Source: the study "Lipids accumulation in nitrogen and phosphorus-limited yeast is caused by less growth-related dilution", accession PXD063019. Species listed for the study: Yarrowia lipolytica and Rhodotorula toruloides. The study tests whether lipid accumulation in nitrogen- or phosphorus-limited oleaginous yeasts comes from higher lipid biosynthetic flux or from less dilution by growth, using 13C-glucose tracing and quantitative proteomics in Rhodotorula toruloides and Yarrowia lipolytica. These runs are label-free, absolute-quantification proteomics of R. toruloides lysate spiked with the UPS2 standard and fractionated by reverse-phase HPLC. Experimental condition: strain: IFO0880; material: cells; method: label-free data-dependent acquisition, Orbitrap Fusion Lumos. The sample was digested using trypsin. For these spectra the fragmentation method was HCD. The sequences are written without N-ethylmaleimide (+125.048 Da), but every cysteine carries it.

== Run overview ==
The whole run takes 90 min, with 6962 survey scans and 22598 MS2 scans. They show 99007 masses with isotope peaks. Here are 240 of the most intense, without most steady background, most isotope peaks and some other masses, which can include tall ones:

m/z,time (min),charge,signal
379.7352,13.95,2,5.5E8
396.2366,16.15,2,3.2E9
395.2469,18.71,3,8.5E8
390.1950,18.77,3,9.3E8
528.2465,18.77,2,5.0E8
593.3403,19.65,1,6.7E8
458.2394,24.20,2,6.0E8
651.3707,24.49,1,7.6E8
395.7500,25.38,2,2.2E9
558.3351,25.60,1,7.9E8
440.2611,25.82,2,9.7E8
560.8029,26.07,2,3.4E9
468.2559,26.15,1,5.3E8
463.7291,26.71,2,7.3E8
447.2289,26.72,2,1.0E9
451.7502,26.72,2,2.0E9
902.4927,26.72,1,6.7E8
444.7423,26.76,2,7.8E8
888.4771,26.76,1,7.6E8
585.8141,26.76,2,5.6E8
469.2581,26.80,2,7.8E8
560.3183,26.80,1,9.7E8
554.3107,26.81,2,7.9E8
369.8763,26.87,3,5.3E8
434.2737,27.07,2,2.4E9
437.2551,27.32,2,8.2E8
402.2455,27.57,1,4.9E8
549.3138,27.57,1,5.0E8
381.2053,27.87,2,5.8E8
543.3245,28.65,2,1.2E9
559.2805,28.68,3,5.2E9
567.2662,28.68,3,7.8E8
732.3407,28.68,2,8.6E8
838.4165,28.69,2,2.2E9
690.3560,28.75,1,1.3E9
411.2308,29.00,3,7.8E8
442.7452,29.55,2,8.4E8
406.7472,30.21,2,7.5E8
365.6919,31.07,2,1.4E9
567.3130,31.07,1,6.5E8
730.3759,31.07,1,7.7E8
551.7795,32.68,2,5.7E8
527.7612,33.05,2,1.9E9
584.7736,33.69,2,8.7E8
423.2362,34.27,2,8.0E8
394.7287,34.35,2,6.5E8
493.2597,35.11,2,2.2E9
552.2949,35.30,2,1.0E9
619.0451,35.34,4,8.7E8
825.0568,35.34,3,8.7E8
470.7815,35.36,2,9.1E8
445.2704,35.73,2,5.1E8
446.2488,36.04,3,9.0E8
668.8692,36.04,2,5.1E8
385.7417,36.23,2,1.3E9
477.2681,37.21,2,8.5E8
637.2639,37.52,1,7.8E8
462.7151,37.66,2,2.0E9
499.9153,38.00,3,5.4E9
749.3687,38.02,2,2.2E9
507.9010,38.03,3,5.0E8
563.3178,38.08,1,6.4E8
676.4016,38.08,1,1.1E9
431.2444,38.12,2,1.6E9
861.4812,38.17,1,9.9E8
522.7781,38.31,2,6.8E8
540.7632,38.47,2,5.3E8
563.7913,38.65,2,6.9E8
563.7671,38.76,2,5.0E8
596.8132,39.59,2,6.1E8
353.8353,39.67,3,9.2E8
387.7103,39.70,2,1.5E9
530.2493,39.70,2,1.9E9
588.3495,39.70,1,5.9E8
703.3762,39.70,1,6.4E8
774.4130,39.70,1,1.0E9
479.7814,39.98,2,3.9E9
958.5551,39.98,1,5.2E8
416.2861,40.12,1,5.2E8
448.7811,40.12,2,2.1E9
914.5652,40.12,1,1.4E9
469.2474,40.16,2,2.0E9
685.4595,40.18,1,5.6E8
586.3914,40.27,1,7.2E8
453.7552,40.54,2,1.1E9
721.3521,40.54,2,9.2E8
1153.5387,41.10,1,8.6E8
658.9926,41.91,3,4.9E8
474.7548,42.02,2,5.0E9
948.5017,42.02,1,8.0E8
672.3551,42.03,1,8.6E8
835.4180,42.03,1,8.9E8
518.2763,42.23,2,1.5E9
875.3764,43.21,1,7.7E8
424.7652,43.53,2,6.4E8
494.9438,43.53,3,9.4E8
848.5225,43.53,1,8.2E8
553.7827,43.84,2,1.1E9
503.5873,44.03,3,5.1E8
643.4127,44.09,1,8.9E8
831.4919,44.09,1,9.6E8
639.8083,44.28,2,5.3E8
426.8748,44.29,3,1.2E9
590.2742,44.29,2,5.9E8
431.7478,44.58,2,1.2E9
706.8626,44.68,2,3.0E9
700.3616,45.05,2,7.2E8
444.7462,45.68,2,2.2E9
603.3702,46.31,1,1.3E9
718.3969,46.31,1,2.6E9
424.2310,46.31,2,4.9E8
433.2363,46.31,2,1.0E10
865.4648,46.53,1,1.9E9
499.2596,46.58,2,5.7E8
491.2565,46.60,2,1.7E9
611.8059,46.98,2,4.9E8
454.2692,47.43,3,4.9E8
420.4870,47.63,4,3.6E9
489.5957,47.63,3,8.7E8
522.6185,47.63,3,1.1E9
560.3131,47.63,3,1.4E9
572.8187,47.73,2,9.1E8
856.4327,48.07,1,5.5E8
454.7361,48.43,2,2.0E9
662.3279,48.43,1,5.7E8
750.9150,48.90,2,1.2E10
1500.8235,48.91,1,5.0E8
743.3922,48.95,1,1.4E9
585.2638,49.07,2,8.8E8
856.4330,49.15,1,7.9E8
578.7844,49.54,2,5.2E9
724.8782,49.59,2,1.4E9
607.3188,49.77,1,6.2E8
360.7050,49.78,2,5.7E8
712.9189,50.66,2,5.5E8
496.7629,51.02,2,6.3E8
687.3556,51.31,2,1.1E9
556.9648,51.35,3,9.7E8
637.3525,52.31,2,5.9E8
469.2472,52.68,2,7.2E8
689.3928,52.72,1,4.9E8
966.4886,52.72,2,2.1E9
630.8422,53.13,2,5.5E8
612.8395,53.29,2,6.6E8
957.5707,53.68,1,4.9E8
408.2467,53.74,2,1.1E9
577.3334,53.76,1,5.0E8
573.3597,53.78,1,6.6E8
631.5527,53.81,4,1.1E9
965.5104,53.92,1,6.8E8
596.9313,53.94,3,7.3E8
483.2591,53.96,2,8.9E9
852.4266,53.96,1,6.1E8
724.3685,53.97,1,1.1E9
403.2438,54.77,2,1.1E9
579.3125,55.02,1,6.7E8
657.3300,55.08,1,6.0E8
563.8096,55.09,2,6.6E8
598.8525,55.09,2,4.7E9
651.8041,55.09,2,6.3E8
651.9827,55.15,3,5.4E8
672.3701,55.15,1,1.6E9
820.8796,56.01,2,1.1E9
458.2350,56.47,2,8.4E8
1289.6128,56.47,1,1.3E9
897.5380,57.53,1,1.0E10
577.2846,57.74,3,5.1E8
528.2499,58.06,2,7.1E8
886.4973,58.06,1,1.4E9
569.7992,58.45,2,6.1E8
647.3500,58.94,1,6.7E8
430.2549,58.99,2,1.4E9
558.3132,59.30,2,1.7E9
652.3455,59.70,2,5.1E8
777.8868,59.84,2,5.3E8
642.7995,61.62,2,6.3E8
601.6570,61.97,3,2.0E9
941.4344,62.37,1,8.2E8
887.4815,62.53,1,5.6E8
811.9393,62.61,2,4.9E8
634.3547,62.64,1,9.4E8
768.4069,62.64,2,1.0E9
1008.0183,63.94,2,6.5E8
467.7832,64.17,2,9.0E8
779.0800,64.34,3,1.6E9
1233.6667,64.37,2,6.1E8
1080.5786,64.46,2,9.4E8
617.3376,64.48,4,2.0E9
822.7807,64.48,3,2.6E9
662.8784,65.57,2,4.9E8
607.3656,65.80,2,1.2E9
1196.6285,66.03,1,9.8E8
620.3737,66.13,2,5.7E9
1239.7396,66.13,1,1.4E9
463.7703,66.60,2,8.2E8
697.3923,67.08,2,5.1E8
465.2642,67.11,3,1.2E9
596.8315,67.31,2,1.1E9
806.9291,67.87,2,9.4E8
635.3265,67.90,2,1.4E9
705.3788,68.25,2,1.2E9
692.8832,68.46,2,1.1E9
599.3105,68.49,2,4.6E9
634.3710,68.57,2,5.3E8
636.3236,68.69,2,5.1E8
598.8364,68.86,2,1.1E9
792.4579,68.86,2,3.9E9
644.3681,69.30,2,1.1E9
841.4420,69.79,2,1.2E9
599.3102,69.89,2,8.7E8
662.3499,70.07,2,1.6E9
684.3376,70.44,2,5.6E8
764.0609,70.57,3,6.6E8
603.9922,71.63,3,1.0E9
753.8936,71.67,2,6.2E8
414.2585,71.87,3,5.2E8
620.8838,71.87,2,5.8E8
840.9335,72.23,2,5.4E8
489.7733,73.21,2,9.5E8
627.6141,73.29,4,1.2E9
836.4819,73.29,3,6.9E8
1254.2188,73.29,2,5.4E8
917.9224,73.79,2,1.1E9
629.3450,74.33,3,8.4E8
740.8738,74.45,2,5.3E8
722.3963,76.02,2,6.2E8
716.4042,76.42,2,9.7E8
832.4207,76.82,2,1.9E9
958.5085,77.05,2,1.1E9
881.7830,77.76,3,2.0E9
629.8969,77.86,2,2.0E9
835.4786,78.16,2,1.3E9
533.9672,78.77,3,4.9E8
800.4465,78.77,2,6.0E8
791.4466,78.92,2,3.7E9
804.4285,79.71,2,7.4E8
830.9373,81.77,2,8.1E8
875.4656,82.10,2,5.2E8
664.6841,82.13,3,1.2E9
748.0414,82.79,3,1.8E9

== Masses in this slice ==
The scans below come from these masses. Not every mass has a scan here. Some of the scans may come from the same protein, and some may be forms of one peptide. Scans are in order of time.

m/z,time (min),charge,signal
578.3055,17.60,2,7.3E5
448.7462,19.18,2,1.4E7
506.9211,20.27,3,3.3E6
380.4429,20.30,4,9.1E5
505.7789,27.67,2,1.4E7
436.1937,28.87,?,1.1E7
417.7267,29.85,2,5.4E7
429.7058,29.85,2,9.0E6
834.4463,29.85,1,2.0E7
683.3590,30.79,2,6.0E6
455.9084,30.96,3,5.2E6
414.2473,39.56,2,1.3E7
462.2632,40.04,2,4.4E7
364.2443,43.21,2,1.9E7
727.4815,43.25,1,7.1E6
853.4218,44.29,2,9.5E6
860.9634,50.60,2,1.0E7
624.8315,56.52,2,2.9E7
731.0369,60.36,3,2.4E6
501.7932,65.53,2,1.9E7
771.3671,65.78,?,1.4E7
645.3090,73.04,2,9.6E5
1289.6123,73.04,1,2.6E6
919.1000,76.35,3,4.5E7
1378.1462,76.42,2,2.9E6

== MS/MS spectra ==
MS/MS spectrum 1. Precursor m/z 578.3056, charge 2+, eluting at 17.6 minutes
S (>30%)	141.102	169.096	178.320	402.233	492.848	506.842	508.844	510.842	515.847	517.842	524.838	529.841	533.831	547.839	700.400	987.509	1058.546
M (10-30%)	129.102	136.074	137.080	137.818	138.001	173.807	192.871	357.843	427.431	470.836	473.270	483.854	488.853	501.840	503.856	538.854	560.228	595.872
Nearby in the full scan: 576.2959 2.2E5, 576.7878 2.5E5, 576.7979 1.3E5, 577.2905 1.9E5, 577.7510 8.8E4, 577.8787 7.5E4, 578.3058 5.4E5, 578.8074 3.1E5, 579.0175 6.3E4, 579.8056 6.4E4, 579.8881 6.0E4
Proposed peptides: unidentified

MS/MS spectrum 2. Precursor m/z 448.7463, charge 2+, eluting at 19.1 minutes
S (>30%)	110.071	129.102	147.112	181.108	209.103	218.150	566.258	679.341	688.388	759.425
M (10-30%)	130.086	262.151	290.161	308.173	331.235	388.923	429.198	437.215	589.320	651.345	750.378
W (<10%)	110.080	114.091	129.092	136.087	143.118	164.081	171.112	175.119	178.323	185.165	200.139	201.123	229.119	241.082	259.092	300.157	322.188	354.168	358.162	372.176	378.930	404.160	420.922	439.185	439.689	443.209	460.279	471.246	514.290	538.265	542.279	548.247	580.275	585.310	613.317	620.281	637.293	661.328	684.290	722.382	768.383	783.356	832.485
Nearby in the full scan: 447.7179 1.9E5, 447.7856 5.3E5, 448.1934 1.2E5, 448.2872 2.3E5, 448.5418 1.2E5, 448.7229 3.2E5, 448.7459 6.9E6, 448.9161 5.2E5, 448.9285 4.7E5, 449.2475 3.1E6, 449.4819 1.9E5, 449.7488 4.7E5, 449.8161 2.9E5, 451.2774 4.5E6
Proposed peptides:
1) HAVEELAK, near certain
Ions assigned:
immonium H 110.07
y1-H2O 129.10
y1-NH3 130.09
AV-CO internal 143.12
y1 147.11
AV internal 171.11
a2 181.11
y2-H2O 200.14
y2-NH3 201.12
b2 209.10
y2 218.15
VE internal 229.12
EE-H2O internal 241.08
EE internal 259.09
b3-H2O 290.16
AVE internal 300.16
b3 308.17
y3 331.24
EEL-H2O internal 354.17
VEE internal 358.16
EEL internal 372.18
AVEE internal 429.20
b4 437.22
y4 460.28
VEEL internal 471.25
a5 538.27
b5-H2O 548.25
b5 566.26
y5 589.32
a6 651.35
b6-H2O 661.33
b6 679.34
y6 688.39
a7 722.38
b7 750.38
y7 759.43

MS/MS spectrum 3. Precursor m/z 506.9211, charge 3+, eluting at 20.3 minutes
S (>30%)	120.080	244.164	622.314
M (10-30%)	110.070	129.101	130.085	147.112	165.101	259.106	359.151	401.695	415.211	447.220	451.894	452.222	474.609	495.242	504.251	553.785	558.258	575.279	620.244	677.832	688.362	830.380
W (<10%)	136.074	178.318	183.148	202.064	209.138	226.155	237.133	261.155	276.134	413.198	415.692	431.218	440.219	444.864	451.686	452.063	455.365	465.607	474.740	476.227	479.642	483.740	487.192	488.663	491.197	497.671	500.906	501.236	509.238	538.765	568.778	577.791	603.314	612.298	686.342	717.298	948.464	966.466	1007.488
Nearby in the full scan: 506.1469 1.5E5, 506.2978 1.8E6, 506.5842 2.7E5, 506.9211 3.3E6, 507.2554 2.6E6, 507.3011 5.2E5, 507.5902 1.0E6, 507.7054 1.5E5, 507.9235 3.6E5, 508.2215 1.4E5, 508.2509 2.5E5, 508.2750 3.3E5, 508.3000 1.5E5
Proposed peptides:
1) FQHVNREVGSSMK, near certain
Ions assigned:
immonium H 110.07
immonium F 120.08
y1-H2O 129.10
y1-NH3 130.09
y1 147.11
HV-CO internal 209.14
HV internal 237.13
b2-NH3 259.11
b2 276.13
b3 413.20
y11+++ 415.21
y8++ 447.22
y4 452.22
b4-NH3 495.24
prec-NH3+++ 501.24
y9++ 504.25
y5 509.24
y10++ 553.79
b10-H2O++ 568.78
b10++ 577.79
b11-H2O++ 612.30
y11++ 622.31
b12-H2O++ 677.83
y12++ 686.34
y9 1007.49

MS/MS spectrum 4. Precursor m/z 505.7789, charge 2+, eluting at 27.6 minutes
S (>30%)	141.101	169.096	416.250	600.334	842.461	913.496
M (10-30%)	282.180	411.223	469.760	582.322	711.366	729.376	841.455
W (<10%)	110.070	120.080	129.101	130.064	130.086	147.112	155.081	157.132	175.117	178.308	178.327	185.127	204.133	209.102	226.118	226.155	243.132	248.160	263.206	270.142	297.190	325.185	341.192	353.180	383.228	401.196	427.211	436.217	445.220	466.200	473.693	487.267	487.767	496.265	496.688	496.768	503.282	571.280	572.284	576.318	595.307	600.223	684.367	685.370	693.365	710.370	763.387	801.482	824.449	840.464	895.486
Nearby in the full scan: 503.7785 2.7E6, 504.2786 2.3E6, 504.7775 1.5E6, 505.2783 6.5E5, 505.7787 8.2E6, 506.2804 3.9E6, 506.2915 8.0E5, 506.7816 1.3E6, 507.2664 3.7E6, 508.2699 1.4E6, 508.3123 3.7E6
Proposed peptides:
1) PALEPSPATK, near certain
Ions assigned:
y1-H2O 129.10
y1-NH3 130.09
a2 141.10
y1 147.11
AL-CO internal 157.13
b2 169.10
AL internal 185.13
LE internal 243.13
y2 248.16
PAT internal 270.14
b3 282.18
PSPA internal 353.18
a4 383.23
b4 411.22
y4 416.25
prec-H2O++ 496.77
y5 503.28
y6-H2O 582.32
b6 595.31
y6 600.33
y7-H2O 711.37
y7 729.38
y8-H2O 824.45
y8 842.46
y9-H2O 895.49
y9 913.50

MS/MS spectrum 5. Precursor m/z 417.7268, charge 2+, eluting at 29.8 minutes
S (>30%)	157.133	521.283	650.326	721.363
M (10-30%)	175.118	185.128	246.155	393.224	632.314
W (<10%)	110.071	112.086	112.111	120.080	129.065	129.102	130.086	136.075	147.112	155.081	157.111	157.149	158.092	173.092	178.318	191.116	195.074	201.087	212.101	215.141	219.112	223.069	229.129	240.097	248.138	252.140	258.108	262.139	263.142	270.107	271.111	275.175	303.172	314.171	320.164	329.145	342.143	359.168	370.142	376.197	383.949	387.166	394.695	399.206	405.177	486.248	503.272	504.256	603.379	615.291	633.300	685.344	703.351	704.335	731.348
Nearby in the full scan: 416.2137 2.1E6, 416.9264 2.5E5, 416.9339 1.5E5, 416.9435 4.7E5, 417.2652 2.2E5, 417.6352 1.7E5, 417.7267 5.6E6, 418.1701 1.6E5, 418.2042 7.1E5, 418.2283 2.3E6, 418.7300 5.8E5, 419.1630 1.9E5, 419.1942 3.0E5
Proposed peptides:
1) LAEQFAR, near certain
Ions assigned:
immonium R-NH3 112.09
immonium F 120.08
a2 157.13
y1-NH3 158.09
AE-CO internal 173.09
y1 175.12
b2 185.13
FA-CO internal 191.12
AE internal 201.09
FA internal 219.11
y2-NH3 229.13
EQ-H2O internal 240.10
y2 246.16
EQ internal 258.11
b3 314.17
AEQ internal 329.15
y3-NH3 376.20
EQF-H2O internal 387.17
y3 393.22
EQF internal 405.18
y4-H2O 503.27
y4-NH3 504.26
y4 521.28
y5-H2O 632.31
y5-NH3 633.30
y5 650.33
y6-H2O 703.35
y6-NH3 704.34
y6 721.36

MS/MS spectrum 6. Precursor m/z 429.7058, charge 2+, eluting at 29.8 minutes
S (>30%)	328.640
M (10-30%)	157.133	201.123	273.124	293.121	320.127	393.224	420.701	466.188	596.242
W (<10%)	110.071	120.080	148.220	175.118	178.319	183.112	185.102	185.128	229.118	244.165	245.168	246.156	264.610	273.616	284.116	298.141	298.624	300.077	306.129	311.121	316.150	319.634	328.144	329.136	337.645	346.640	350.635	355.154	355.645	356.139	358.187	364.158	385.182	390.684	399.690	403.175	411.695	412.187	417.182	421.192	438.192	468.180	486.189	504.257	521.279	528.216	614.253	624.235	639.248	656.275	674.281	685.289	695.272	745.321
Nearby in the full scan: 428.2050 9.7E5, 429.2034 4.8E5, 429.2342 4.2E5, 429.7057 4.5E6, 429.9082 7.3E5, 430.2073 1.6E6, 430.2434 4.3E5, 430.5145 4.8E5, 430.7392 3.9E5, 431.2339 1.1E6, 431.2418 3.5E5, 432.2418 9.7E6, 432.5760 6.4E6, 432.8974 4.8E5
Against scan 5, the neutral mass is about 23.96 Da heavier. The peaks in common include scan 5's b2, y1, y2, y3 and y4. Shifted by that mass: that scan's y5 to 674.28, y6 to 745.32.
Proposed peptides:
1) LAEQFAR and an aluminium ion in place of three protons (+23.958 Da), position not fixed by the fragments, very likely
Ions assigned:
immonium F 120.08
a2 157.13
y1 175.12
b2 185.13
y2 246.16
y5-H2O++ 328.64
y5-NH3++ 329.14
y5++ 337.65
y6-H2O++ 364.16
y3 393.22
prec-H2O++ 420.70
prec-NH3++ 421.19
a4 438.19
b4 466.19
y4-NH3 504.26
y4 521.28
y5-H2O 656.28
y5 674.28
y6 745.32

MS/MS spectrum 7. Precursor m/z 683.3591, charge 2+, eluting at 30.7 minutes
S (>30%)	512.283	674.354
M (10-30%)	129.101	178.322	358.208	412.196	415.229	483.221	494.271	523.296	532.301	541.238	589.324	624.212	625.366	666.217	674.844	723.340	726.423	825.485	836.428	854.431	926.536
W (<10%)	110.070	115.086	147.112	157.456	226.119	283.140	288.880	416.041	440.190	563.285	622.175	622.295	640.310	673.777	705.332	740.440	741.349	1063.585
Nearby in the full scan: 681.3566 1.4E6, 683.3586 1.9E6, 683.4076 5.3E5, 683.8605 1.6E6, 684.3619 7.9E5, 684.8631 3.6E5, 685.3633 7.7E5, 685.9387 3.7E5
Proposed peptides:
1) STNHTVTIPGPGGK, near certain
Ions assigned:
immonium H 110.07
y1-H2O 129.10
y1 147.11
y4 358.21
a4 412.20
y5 415.23
b4 440.19
y6 512.28
y11-H2O++ 523.30
y11++ 532.30
b5 541.24
y12++ 589.32
b6-H2O 622.30
y7 625.37
b6 640.31
prec-H2O++ 674.35
prec-NH3++ 674.84
b7-H2O 723.34
y8 726.42
b7 741.35
y9 825.49
b8-H2O 836.43
b8 854.43
y10 926.54
y11 1063.59

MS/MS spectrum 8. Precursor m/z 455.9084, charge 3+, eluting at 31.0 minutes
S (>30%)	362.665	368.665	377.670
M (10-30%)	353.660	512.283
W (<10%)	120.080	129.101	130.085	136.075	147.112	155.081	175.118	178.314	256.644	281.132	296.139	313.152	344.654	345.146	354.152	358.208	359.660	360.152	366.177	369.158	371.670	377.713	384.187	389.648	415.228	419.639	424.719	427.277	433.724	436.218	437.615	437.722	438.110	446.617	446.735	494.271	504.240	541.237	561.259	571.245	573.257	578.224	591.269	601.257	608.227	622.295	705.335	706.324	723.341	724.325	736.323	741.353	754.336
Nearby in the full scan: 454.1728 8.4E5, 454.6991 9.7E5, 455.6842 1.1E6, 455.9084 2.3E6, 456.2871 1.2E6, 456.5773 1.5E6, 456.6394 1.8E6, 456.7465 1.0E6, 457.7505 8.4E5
The same neutral mass as scan 7, in a different charge state and at about the same time. The peaks in common include that scan's b5, b7, y1, y4, y5 and y6.
Proposed peptides:
1) STNHTVTIPGPGGK, very likely
Ions assigned:
y1-H2O 129.10
y1-NH3 130.09
y1 147.11
y6++ 256.64
y4 358.21
b7-NH3++ 362.67
PGPGG internal 366.18
y5 415.23
y6 512.28
b5 541.24
b6-H2O 622.30
b7-H2O 723.34
b7-NH3 724.33
b7 741.35

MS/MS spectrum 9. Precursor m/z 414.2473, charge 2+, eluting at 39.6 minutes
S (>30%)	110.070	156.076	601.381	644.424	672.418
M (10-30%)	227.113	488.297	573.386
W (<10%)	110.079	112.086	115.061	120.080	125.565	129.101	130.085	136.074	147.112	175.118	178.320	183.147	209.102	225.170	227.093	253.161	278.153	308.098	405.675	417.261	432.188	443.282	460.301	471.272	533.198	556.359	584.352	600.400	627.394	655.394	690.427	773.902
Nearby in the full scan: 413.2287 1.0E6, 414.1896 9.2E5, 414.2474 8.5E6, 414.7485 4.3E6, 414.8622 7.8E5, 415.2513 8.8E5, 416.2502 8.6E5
Proposed peptides:
1) RLFAIAH, very likely
Ions assigned:
immonium H 110.07
immonium R-NH3 112.09
immonium F 120.08
y1 156.08
y2-H2O 209.10
y2 227.11
b3 417.26
a4 460.30
b4-NH3 471.27
b4 488.30
a5 573.39
b5-NH3 584.35
b5 601.38
a6 644.42
b6-NH3 655.39
b6 672.42

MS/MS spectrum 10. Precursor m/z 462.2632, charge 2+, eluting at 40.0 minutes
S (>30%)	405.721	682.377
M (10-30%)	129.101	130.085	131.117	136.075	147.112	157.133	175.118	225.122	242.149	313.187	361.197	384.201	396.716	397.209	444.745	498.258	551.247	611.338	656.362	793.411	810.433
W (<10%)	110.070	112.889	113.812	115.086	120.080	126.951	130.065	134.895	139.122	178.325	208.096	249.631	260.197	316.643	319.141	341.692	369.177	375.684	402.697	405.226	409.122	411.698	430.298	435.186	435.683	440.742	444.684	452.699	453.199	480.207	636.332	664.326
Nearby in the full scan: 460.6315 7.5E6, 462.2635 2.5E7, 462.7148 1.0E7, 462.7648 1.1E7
Proposed peptides:
1) LQALHWR, near certain
Ions assigned:
immonium H 110.07
y1 175.12
b2-NH3 225.12
b2 242.15
b3 313.19
y5++ 341.69
y2 361.20
y6-NH3++ 397.21
y6++ 405.72
y3 498.26
y4 611.34
y5 682.38
y6-NH3 793.41
y6 810.43

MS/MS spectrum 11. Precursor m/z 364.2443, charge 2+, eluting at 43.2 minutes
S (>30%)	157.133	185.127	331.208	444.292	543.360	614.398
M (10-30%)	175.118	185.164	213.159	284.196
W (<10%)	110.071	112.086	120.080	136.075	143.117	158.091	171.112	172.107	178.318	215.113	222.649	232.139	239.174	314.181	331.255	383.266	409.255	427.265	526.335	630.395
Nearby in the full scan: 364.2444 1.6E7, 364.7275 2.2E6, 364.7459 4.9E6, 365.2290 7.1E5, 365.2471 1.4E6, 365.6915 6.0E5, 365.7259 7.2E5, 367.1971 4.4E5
Proposed peptides:
1) IAVLVGR, near certain
Ions assigned:
immonium R-NH3 112.09
AV-CO internal 143.12
a2 157.13
y1-NH3 158.09
AV internal 171.11
y1 175.12
b2 185.13
VL-CO internal 185.16
VL internal 213.16
y2-NH3 215.11
y4++ 222.65
y2 232.14
b3 284.20
y3-NH3 314.18
y3 331.21
AVLV internal 383.27
y4-NH3 427.27
y4 444.29
y5-NH3 526.34
y5 543.36
y6 614.40

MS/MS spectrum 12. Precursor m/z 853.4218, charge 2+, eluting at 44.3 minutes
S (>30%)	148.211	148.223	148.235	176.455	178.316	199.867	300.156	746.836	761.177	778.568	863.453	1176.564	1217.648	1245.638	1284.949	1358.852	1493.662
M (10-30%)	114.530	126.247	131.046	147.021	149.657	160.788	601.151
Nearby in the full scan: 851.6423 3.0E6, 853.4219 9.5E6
Proposed peptides: no peptide assigned

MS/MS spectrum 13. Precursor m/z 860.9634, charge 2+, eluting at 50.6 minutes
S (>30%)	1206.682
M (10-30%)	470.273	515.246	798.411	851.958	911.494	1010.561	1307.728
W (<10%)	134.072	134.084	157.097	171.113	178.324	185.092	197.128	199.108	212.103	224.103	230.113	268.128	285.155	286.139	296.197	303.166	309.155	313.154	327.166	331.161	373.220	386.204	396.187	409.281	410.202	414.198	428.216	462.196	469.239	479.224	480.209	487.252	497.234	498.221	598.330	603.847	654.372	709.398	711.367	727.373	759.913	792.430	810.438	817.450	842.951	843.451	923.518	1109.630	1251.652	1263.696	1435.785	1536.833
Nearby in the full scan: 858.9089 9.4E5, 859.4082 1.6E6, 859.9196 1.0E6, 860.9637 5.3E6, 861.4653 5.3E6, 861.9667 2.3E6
Proposed peptides:
1) SPTQTPVVLAEQPPTR, near certain
Ions assigned:
a2 157.10
PT-CO internal 171.11
b2 185.09
PV internal 197.13
PT internal 199.11
TQ-H2O internal 212.10
TQ internal 230.11
b3-H2O 268.13
b3 286.14
PVV internal 296.20
PTQ-H2O internal 309.16
PTQ internal 327.17
TQT internal 331.16
y3 373.22
a4 386.20
b4-H2O 396.19
PVVL internal 409.28
b4 414.20
PTQT internal 428.22
y4 470.27
a5 487.25
b5-H2O 497.23
b5-NH3 498.22
b5 515.25
y5 598.33
y11++ 603.85
y12++ 654.37
y13-H2O++ 709.40
b7 711.37
y6 727.37
y14-H2O++ 759.91
b8-H2O 792.43
y7 798.41
b8 810.44
y15++ 817.45
prec-H2O++ 851.96
y8 911.49
b9 923.52
y9 1010.56
y10 1109.63
y11 1206.68
b12 1251.65
y12 1307.73
y13 1435.79
y14 1536.83

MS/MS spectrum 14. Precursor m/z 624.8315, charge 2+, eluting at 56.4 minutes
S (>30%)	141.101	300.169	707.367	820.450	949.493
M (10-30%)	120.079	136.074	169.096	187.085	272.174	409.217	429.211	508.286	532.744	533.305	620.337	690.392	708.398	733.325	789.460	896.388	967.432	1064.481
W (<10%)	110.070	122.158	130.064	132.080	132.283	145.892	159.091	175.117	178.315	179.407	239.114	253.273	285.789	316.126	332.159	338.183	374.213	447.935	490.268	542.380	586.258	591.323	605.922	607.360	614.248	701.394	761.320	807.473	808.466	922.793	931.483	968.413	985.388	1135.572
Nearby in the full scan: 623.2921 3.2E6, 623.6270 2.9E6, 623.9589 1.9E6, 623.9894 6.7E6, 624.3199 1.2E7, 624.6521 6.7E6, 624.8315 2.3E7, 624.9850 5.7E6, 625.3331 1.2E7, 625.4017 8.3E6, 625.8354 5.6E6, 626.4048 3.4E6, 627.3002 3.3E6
Proposed peptides:
1) LWELSSGTTVR, near certain
Ions assigned:
immonium W 159.09
y1 175.12
a2 272.17
b2 300.17
WE internal 316.13
b3 429.21
y5 533.31
y6 620.34
y7 707.37
y8 820.45
y9-H2O 931.48
y9 949.49
y10 1135.57

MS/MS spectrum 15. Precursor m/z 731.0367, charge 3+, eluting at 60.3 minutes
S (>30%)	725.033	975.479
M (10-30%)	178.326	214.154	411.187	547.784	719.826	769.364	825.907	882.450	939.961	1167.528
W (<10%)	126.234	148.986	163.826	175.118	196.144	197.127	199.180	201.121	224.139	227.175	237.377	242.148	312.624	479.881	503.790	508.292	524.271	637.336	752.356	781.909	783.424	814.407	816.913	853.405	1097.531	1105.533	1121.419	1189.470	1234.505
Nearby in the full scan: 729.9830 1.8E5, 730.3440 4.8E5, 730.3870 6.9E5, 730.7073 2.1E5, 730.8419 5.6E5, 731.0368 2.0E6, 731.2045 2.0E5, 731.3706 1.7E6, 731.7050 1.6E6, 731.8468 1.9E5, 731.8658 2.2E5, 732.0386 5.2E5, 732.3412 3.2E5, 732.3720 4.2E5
Proposed peptides:
1) QIADLIVRDGGEATDEYAVR, near certain
Ions assigned:
y1 175.12
LI-CO internal 199.18
a2 214.15
b2-H2O 224.14
LI internal 227.18
b2 242.15
b4-NH3 411.19
b9-H2O++ 503.79
y4 508.29
b5-NH3 524.27
y5 637.34
y13++ 719.83
prec-H2O+++ 725.03
y6 752.36
y14++ 769.36
y15++ 825.91
y7 853.41
y16++ 882.45
y17++ 939.96
y18++ 975.48
y11 1167.53

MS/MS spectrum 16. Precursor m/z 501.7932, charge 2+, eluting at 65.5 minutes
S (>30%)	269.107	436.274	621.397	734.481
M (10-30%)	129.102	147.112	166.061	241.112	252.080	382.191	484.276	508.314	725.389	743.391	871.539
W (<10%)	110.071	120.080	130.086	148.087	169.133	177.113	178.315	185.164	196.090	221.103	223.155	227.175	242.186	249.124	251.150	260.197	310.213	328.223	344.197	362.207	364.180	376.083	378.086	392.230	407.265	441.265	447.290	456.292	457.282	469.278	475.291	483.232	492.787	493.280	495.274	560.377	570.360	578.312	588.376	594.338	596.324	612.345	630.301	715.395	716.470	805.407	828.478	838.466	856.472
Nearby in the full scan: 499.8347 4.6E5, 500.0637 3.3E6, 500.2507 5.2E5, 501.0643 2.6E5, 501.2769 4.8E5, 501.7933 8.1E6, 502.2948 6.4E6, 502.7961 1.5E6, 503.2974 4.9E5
Proposed peptides:
1) MHLLTFLK, near certain
Ions assigned:
immonium H 110.07
immonium F 120.08
y1-H2O 129.10
y1-NH3 130.09
y1 147.11
HL-CO internal 223.16
LL internal 227.18
a2 241.11
y2-H2O 242.19
TF internal 249.12
HL internal 251.15
y2 260.20
b2 269.11
LLT-H2O internal 310.21
LLT internal 328.22
LTF-H2O internal 344.20
LTF internal 362.21
b3-H2O 364.18
b3 382.19
y3 407.27
y7++ 436.27
LLTF internal 475.29
prec-H2O++ 492.79
prec-NH3++ 493.28
b4 495.27
y4 508.31
b5-H2O 578.31
b5 596.32
y5 621.40
a6 715.40
y6-H2O 716.47
y6 734.48
b6 743.39
a7 828.48
b7-H2O 838.47
b7 856.47
y7 871.54

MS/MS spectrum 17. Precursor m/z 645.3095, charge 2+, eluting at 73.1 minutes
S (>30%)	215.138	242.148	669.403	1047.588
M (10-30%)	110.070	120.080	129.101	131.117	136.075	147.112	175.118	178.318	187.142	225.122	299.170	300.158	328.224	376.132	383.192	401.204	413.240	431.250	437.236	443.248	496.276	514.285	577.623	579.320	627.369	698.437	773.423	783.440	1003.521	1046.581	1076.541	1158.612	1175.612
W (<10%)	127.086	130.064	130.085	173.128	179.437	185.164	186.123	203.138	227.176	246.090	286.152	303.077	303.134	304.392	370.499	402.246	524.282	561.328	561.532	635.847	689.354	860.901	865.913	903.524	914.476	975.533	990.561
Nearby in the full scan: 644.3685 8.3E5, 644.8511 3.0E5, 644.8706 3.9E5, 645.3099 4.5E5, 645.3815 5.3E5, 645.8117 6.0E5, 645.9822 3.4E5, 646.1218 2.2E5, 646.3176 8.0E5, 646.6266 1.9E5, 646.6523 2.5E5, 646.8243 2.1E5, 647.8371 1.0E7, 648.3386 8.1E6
Proposed peptides:
1) CFMNPAVVQR, very likely
Ions assigned:
immonium F 120.08
y1 175.12
y2-NH3 286.15
b2 376.13
y3 402.25
y6 669.40
y7 783.44
y8 914.48

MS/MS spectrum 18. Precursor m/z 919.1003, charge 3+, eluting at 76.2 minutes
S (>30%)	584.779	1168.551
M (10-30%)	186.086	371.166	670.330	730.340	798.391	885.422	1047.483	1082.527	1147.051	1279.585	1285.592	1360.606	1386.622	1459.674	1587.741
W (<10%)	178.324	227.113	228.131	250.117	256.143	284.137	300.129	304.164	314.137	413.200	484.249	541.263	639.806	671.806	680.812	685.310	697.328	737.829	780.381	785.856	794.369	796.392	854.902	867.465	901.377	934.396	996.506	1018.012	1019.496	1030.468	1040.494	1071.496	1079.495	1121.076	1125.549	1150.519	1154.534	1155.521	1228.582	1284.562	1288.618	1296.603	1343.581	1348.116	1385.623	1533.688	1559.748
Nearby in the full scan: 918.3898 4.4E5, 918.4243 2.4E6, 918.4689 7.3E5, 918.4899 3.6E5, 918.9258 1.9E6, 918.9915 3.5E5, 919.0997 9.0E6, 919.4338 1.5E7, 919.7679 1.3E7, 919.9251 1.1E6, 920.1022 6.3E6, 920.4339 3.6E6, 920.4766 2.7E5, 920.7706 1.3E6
Proposed peptides:
1) ANNYEEGRIPSEVQPWSQWIGSHA, near certain
Ions assigned:
b2 186.09
y2 227.11
VQ internal 228.13
PW-CO internal 256.14
PW internal 284.14
b3 300.13
y4 371.17
PSEV internal 413.20
y5 484.25
PSEVQ internal 541.26
y10++ 584.78
y11-H2O++ 639.81
y6 670.33
b12-H2O++ 671.81
b12++ 680.81
PWSQW internal 685.31
b13++ 730.34
y7-H2O 780.38
b14-NH3++ 785.86
b14++ 794.37
y7 798.39
y15++ 854.90
y8 885.42
b8 934.40
y18++ 1018.01
b9 1047.48
y9 1071.50
y19++ 1082.53
y20++ 1147.05
y10 1168.55
y21++ 1228.58
y11-NH3 1279.59
y22++ 1285.59
y11 1296.60
b12-NH3 1343.58
b12 1360.61
b13 1459.67
a14 1559.75
b14 1587.74

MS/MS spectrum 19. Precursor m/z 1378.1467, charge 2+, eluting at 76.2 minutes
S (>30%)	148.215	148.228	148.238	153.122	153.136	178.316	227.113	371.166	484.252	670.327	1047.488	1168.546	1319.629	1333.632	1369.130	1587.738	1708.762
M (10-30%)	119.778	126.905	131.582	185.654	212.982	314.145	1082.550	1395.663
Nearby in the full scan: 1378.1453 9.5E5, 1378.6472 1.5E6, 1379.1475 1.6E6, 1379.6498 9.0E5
The same neutral mass as scan 18, at another charge and at about the same time. The peaks in common include that scan's b9, b14, y2, y4, y5, y6 and y10.
Proposed peptides:
1) ANNYEEGRIPSEVQPWSQWIGSHA, very likely
Ions assigned:
y2 227.11
y3 314.15
y4 371.17
y5 484.25
y6 670.33
b9 1047.49
y10 1168.55
b23++ 1333.63
prec-H2O++ 1369.13
y12 1395.66
b14 1587.74

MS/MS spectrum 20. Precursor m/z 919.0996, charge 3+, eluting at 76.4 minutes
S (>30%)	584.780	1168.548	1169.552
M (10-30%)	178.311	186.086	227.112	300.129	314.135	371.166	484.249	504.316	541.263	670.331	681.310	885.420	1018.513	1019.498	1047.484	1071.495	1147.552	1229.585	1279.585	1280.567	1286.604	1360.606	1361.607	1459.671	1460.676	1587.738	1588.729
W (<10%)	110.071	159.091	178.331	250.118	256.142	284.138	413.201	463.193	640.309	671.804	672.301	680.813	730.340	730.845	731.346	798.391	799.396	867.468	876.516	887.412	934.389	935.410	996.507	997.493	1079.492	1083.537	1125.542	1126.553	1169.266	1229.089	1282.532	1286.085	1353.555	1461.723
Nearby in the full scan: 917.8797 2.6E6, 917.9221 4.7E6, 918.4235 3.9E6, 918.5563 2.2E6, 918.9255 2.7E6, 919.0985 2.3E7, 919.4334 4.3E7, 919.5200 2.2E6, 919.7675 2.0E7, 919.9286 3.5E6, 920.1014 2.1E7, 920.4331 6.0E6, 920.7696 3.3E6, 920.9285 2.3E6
The same neutral mass as scan 19, at another charge and at about the same time. Shared peaks include scan 19's b9, b14, y2, y4, y5, y6 and y10.
Proposed peptides:
1) ANNYEEGRIPSEVQPWSQWIGSHA, near certain
Ions assigned:
immonium H 110.07
immonium W 159.09
b2 186.09
y2 227.11
PW-CO internal 256.14
PW internal 284.14
b3 300.13
PSE internal 314.14
y4 371.17
PSEV internal 413.20
b4 463.19
y5 484.25
PSEVQ internal 541.26
y10++ 584.78
y6 670.33
b12-H2O++ 671.80
b12-NH3++ 672.30
b12++ 680.81
b12++ isotope 681.31
b13++ 730.34
b13++ isotope 730.85
b13++ 2nd isotope 731.35
y7 798.39
y8 885.42
b8 934.39
b9 1047.48
y9 1071.50
y10 1168.55
y10 isotope 1169.55
y11-NH3 1279.59
b12 1360.61
b12 isotope 1361.61
b13 1459.67
b13 isotope 1460.68
b14 1587.74
b14 isotope 1588.73

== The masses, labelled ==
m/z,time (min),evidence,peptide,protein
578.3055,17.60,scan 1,not assigned,-
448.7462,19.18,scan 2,HAVEELAK,RNA ligase (A0A0K3CKH5)
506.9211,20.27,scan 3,FQHVNREVGSSMK,Ammonium-dependent carbamoyl phosphate synthetase (A0A061AEN9)
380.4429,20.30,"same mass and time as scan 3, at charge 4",FQHVNREVGSSMK,Ammonium-dependent carbamoyl phosphate synthetase (A0A061AEN9)
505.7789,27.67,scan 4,PALEPSPATK,RNA ligase (A0A0K3CKH5)
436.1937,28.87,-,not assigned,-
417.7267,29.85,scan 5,LAEQFAR,Squalene synthase (A0A0K3CJE1)
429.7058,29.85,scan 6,"LAEQFAR, carrying an aluminium ion in place of three protons (+23.958 Da) at an undetermined site",Squalene synthase (A0A0K3CJE1)
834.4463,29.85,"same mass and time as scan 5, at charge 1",LAEQFAR,Squalene synthase (A0A0K3CJE1)
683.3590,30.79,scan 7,STNHTVTIPGPGGK,RNA ligase (A0A0K3CKH5)
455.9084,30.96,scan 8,STNHTVTIPGPGGK,RNA ligase (A0A0K3CKH5)
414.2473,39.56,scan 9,RLFAIAH,Ammonium-dependent carbamoyl phosphate synthetase (A0A061AEN9)
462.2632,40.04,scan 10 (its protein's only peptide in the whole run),LQALHWR,THO complex subunit 1 transcription elongation factor-domain containing protein (A0A0K3CKD5) (rests on one peptide)
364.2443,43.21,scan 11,IAVLVGR,Squalene synthase (A0A0K3CJE1)
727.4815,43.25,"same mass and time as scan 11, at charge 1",IAVLVGR,Squalene synthase (A0A0K3CJE1)
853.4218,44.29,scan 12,not assigned,-
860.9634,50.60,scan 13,SPTQTPVVLAEQPPTR,Alternative oxidase (A0A061B4L4)
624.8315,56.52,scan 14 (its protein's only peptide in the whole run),LWELSSGTTVR,"WD repeat protein, G protein beta subunit-like protein (A0A511KP05) (rests on one peptide)"
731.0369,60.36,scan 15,QIADLIVRDGGEATDEYAVR,Ammonium-dependent carbamoyl phosphate synthetase (A0A061AEN9)
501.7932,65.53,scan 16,MHLLTFLK,Alternative oxidase (A0A061B4L4)
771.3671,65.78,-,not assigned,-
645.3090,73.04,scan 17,CFMNPAVVQR,Squalene synthase (A0A0K3CJE1)
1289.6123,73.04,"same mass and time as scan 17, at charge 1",CFMNPAVVQR,Squalene synthase (A0A0K3CJE1)
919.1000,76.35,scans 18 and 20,ANNYEEGRIPSEVQPWSQWIGSHA,Ammonium-dependent carbamoyl phosphate synthetase (A0A061AEN9)
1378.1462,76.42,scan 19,ANNYEEGRIPSEVQPWSQWIGSHA,Ammonium-dependent carbamoyl phosphate synthetase (A0A061AEN9)

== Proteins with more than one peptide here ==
- Scans 2, 4, 7 and 8: 3 peptides of RNA ligase (FGENESH: predicted gene_10.141, A0A0K3CKH5). These scans cover residues 8-17, 101-114 and 654-661 of its 900 residues.
- Scans 3, 9, 15, 18, 19 and 20: 4 peptides of Ammonium-dependent carbamoyl phosphate synthetase (RHTO0S_01e12508g, A0A061AEN9). These scans cover residues 447-459, 509-515, 577-596 and 1157-1180 of its 1180 residues.
- Scans 5, 6, 11 and 17: 3 peptides of Squalene synthase (FGENESH: predicted gene_9.285, A0A0K3CJE1). These scans cover residues 323-332, 379-385 and 435-441 of its 506 residues.
- Scans 13 and 16: 2 peptides of Alternative oxidase (RHTO0S_09e04192g, A0A061B4L4). These scans cover residues 41-56 and 224-231 of its 396 residues.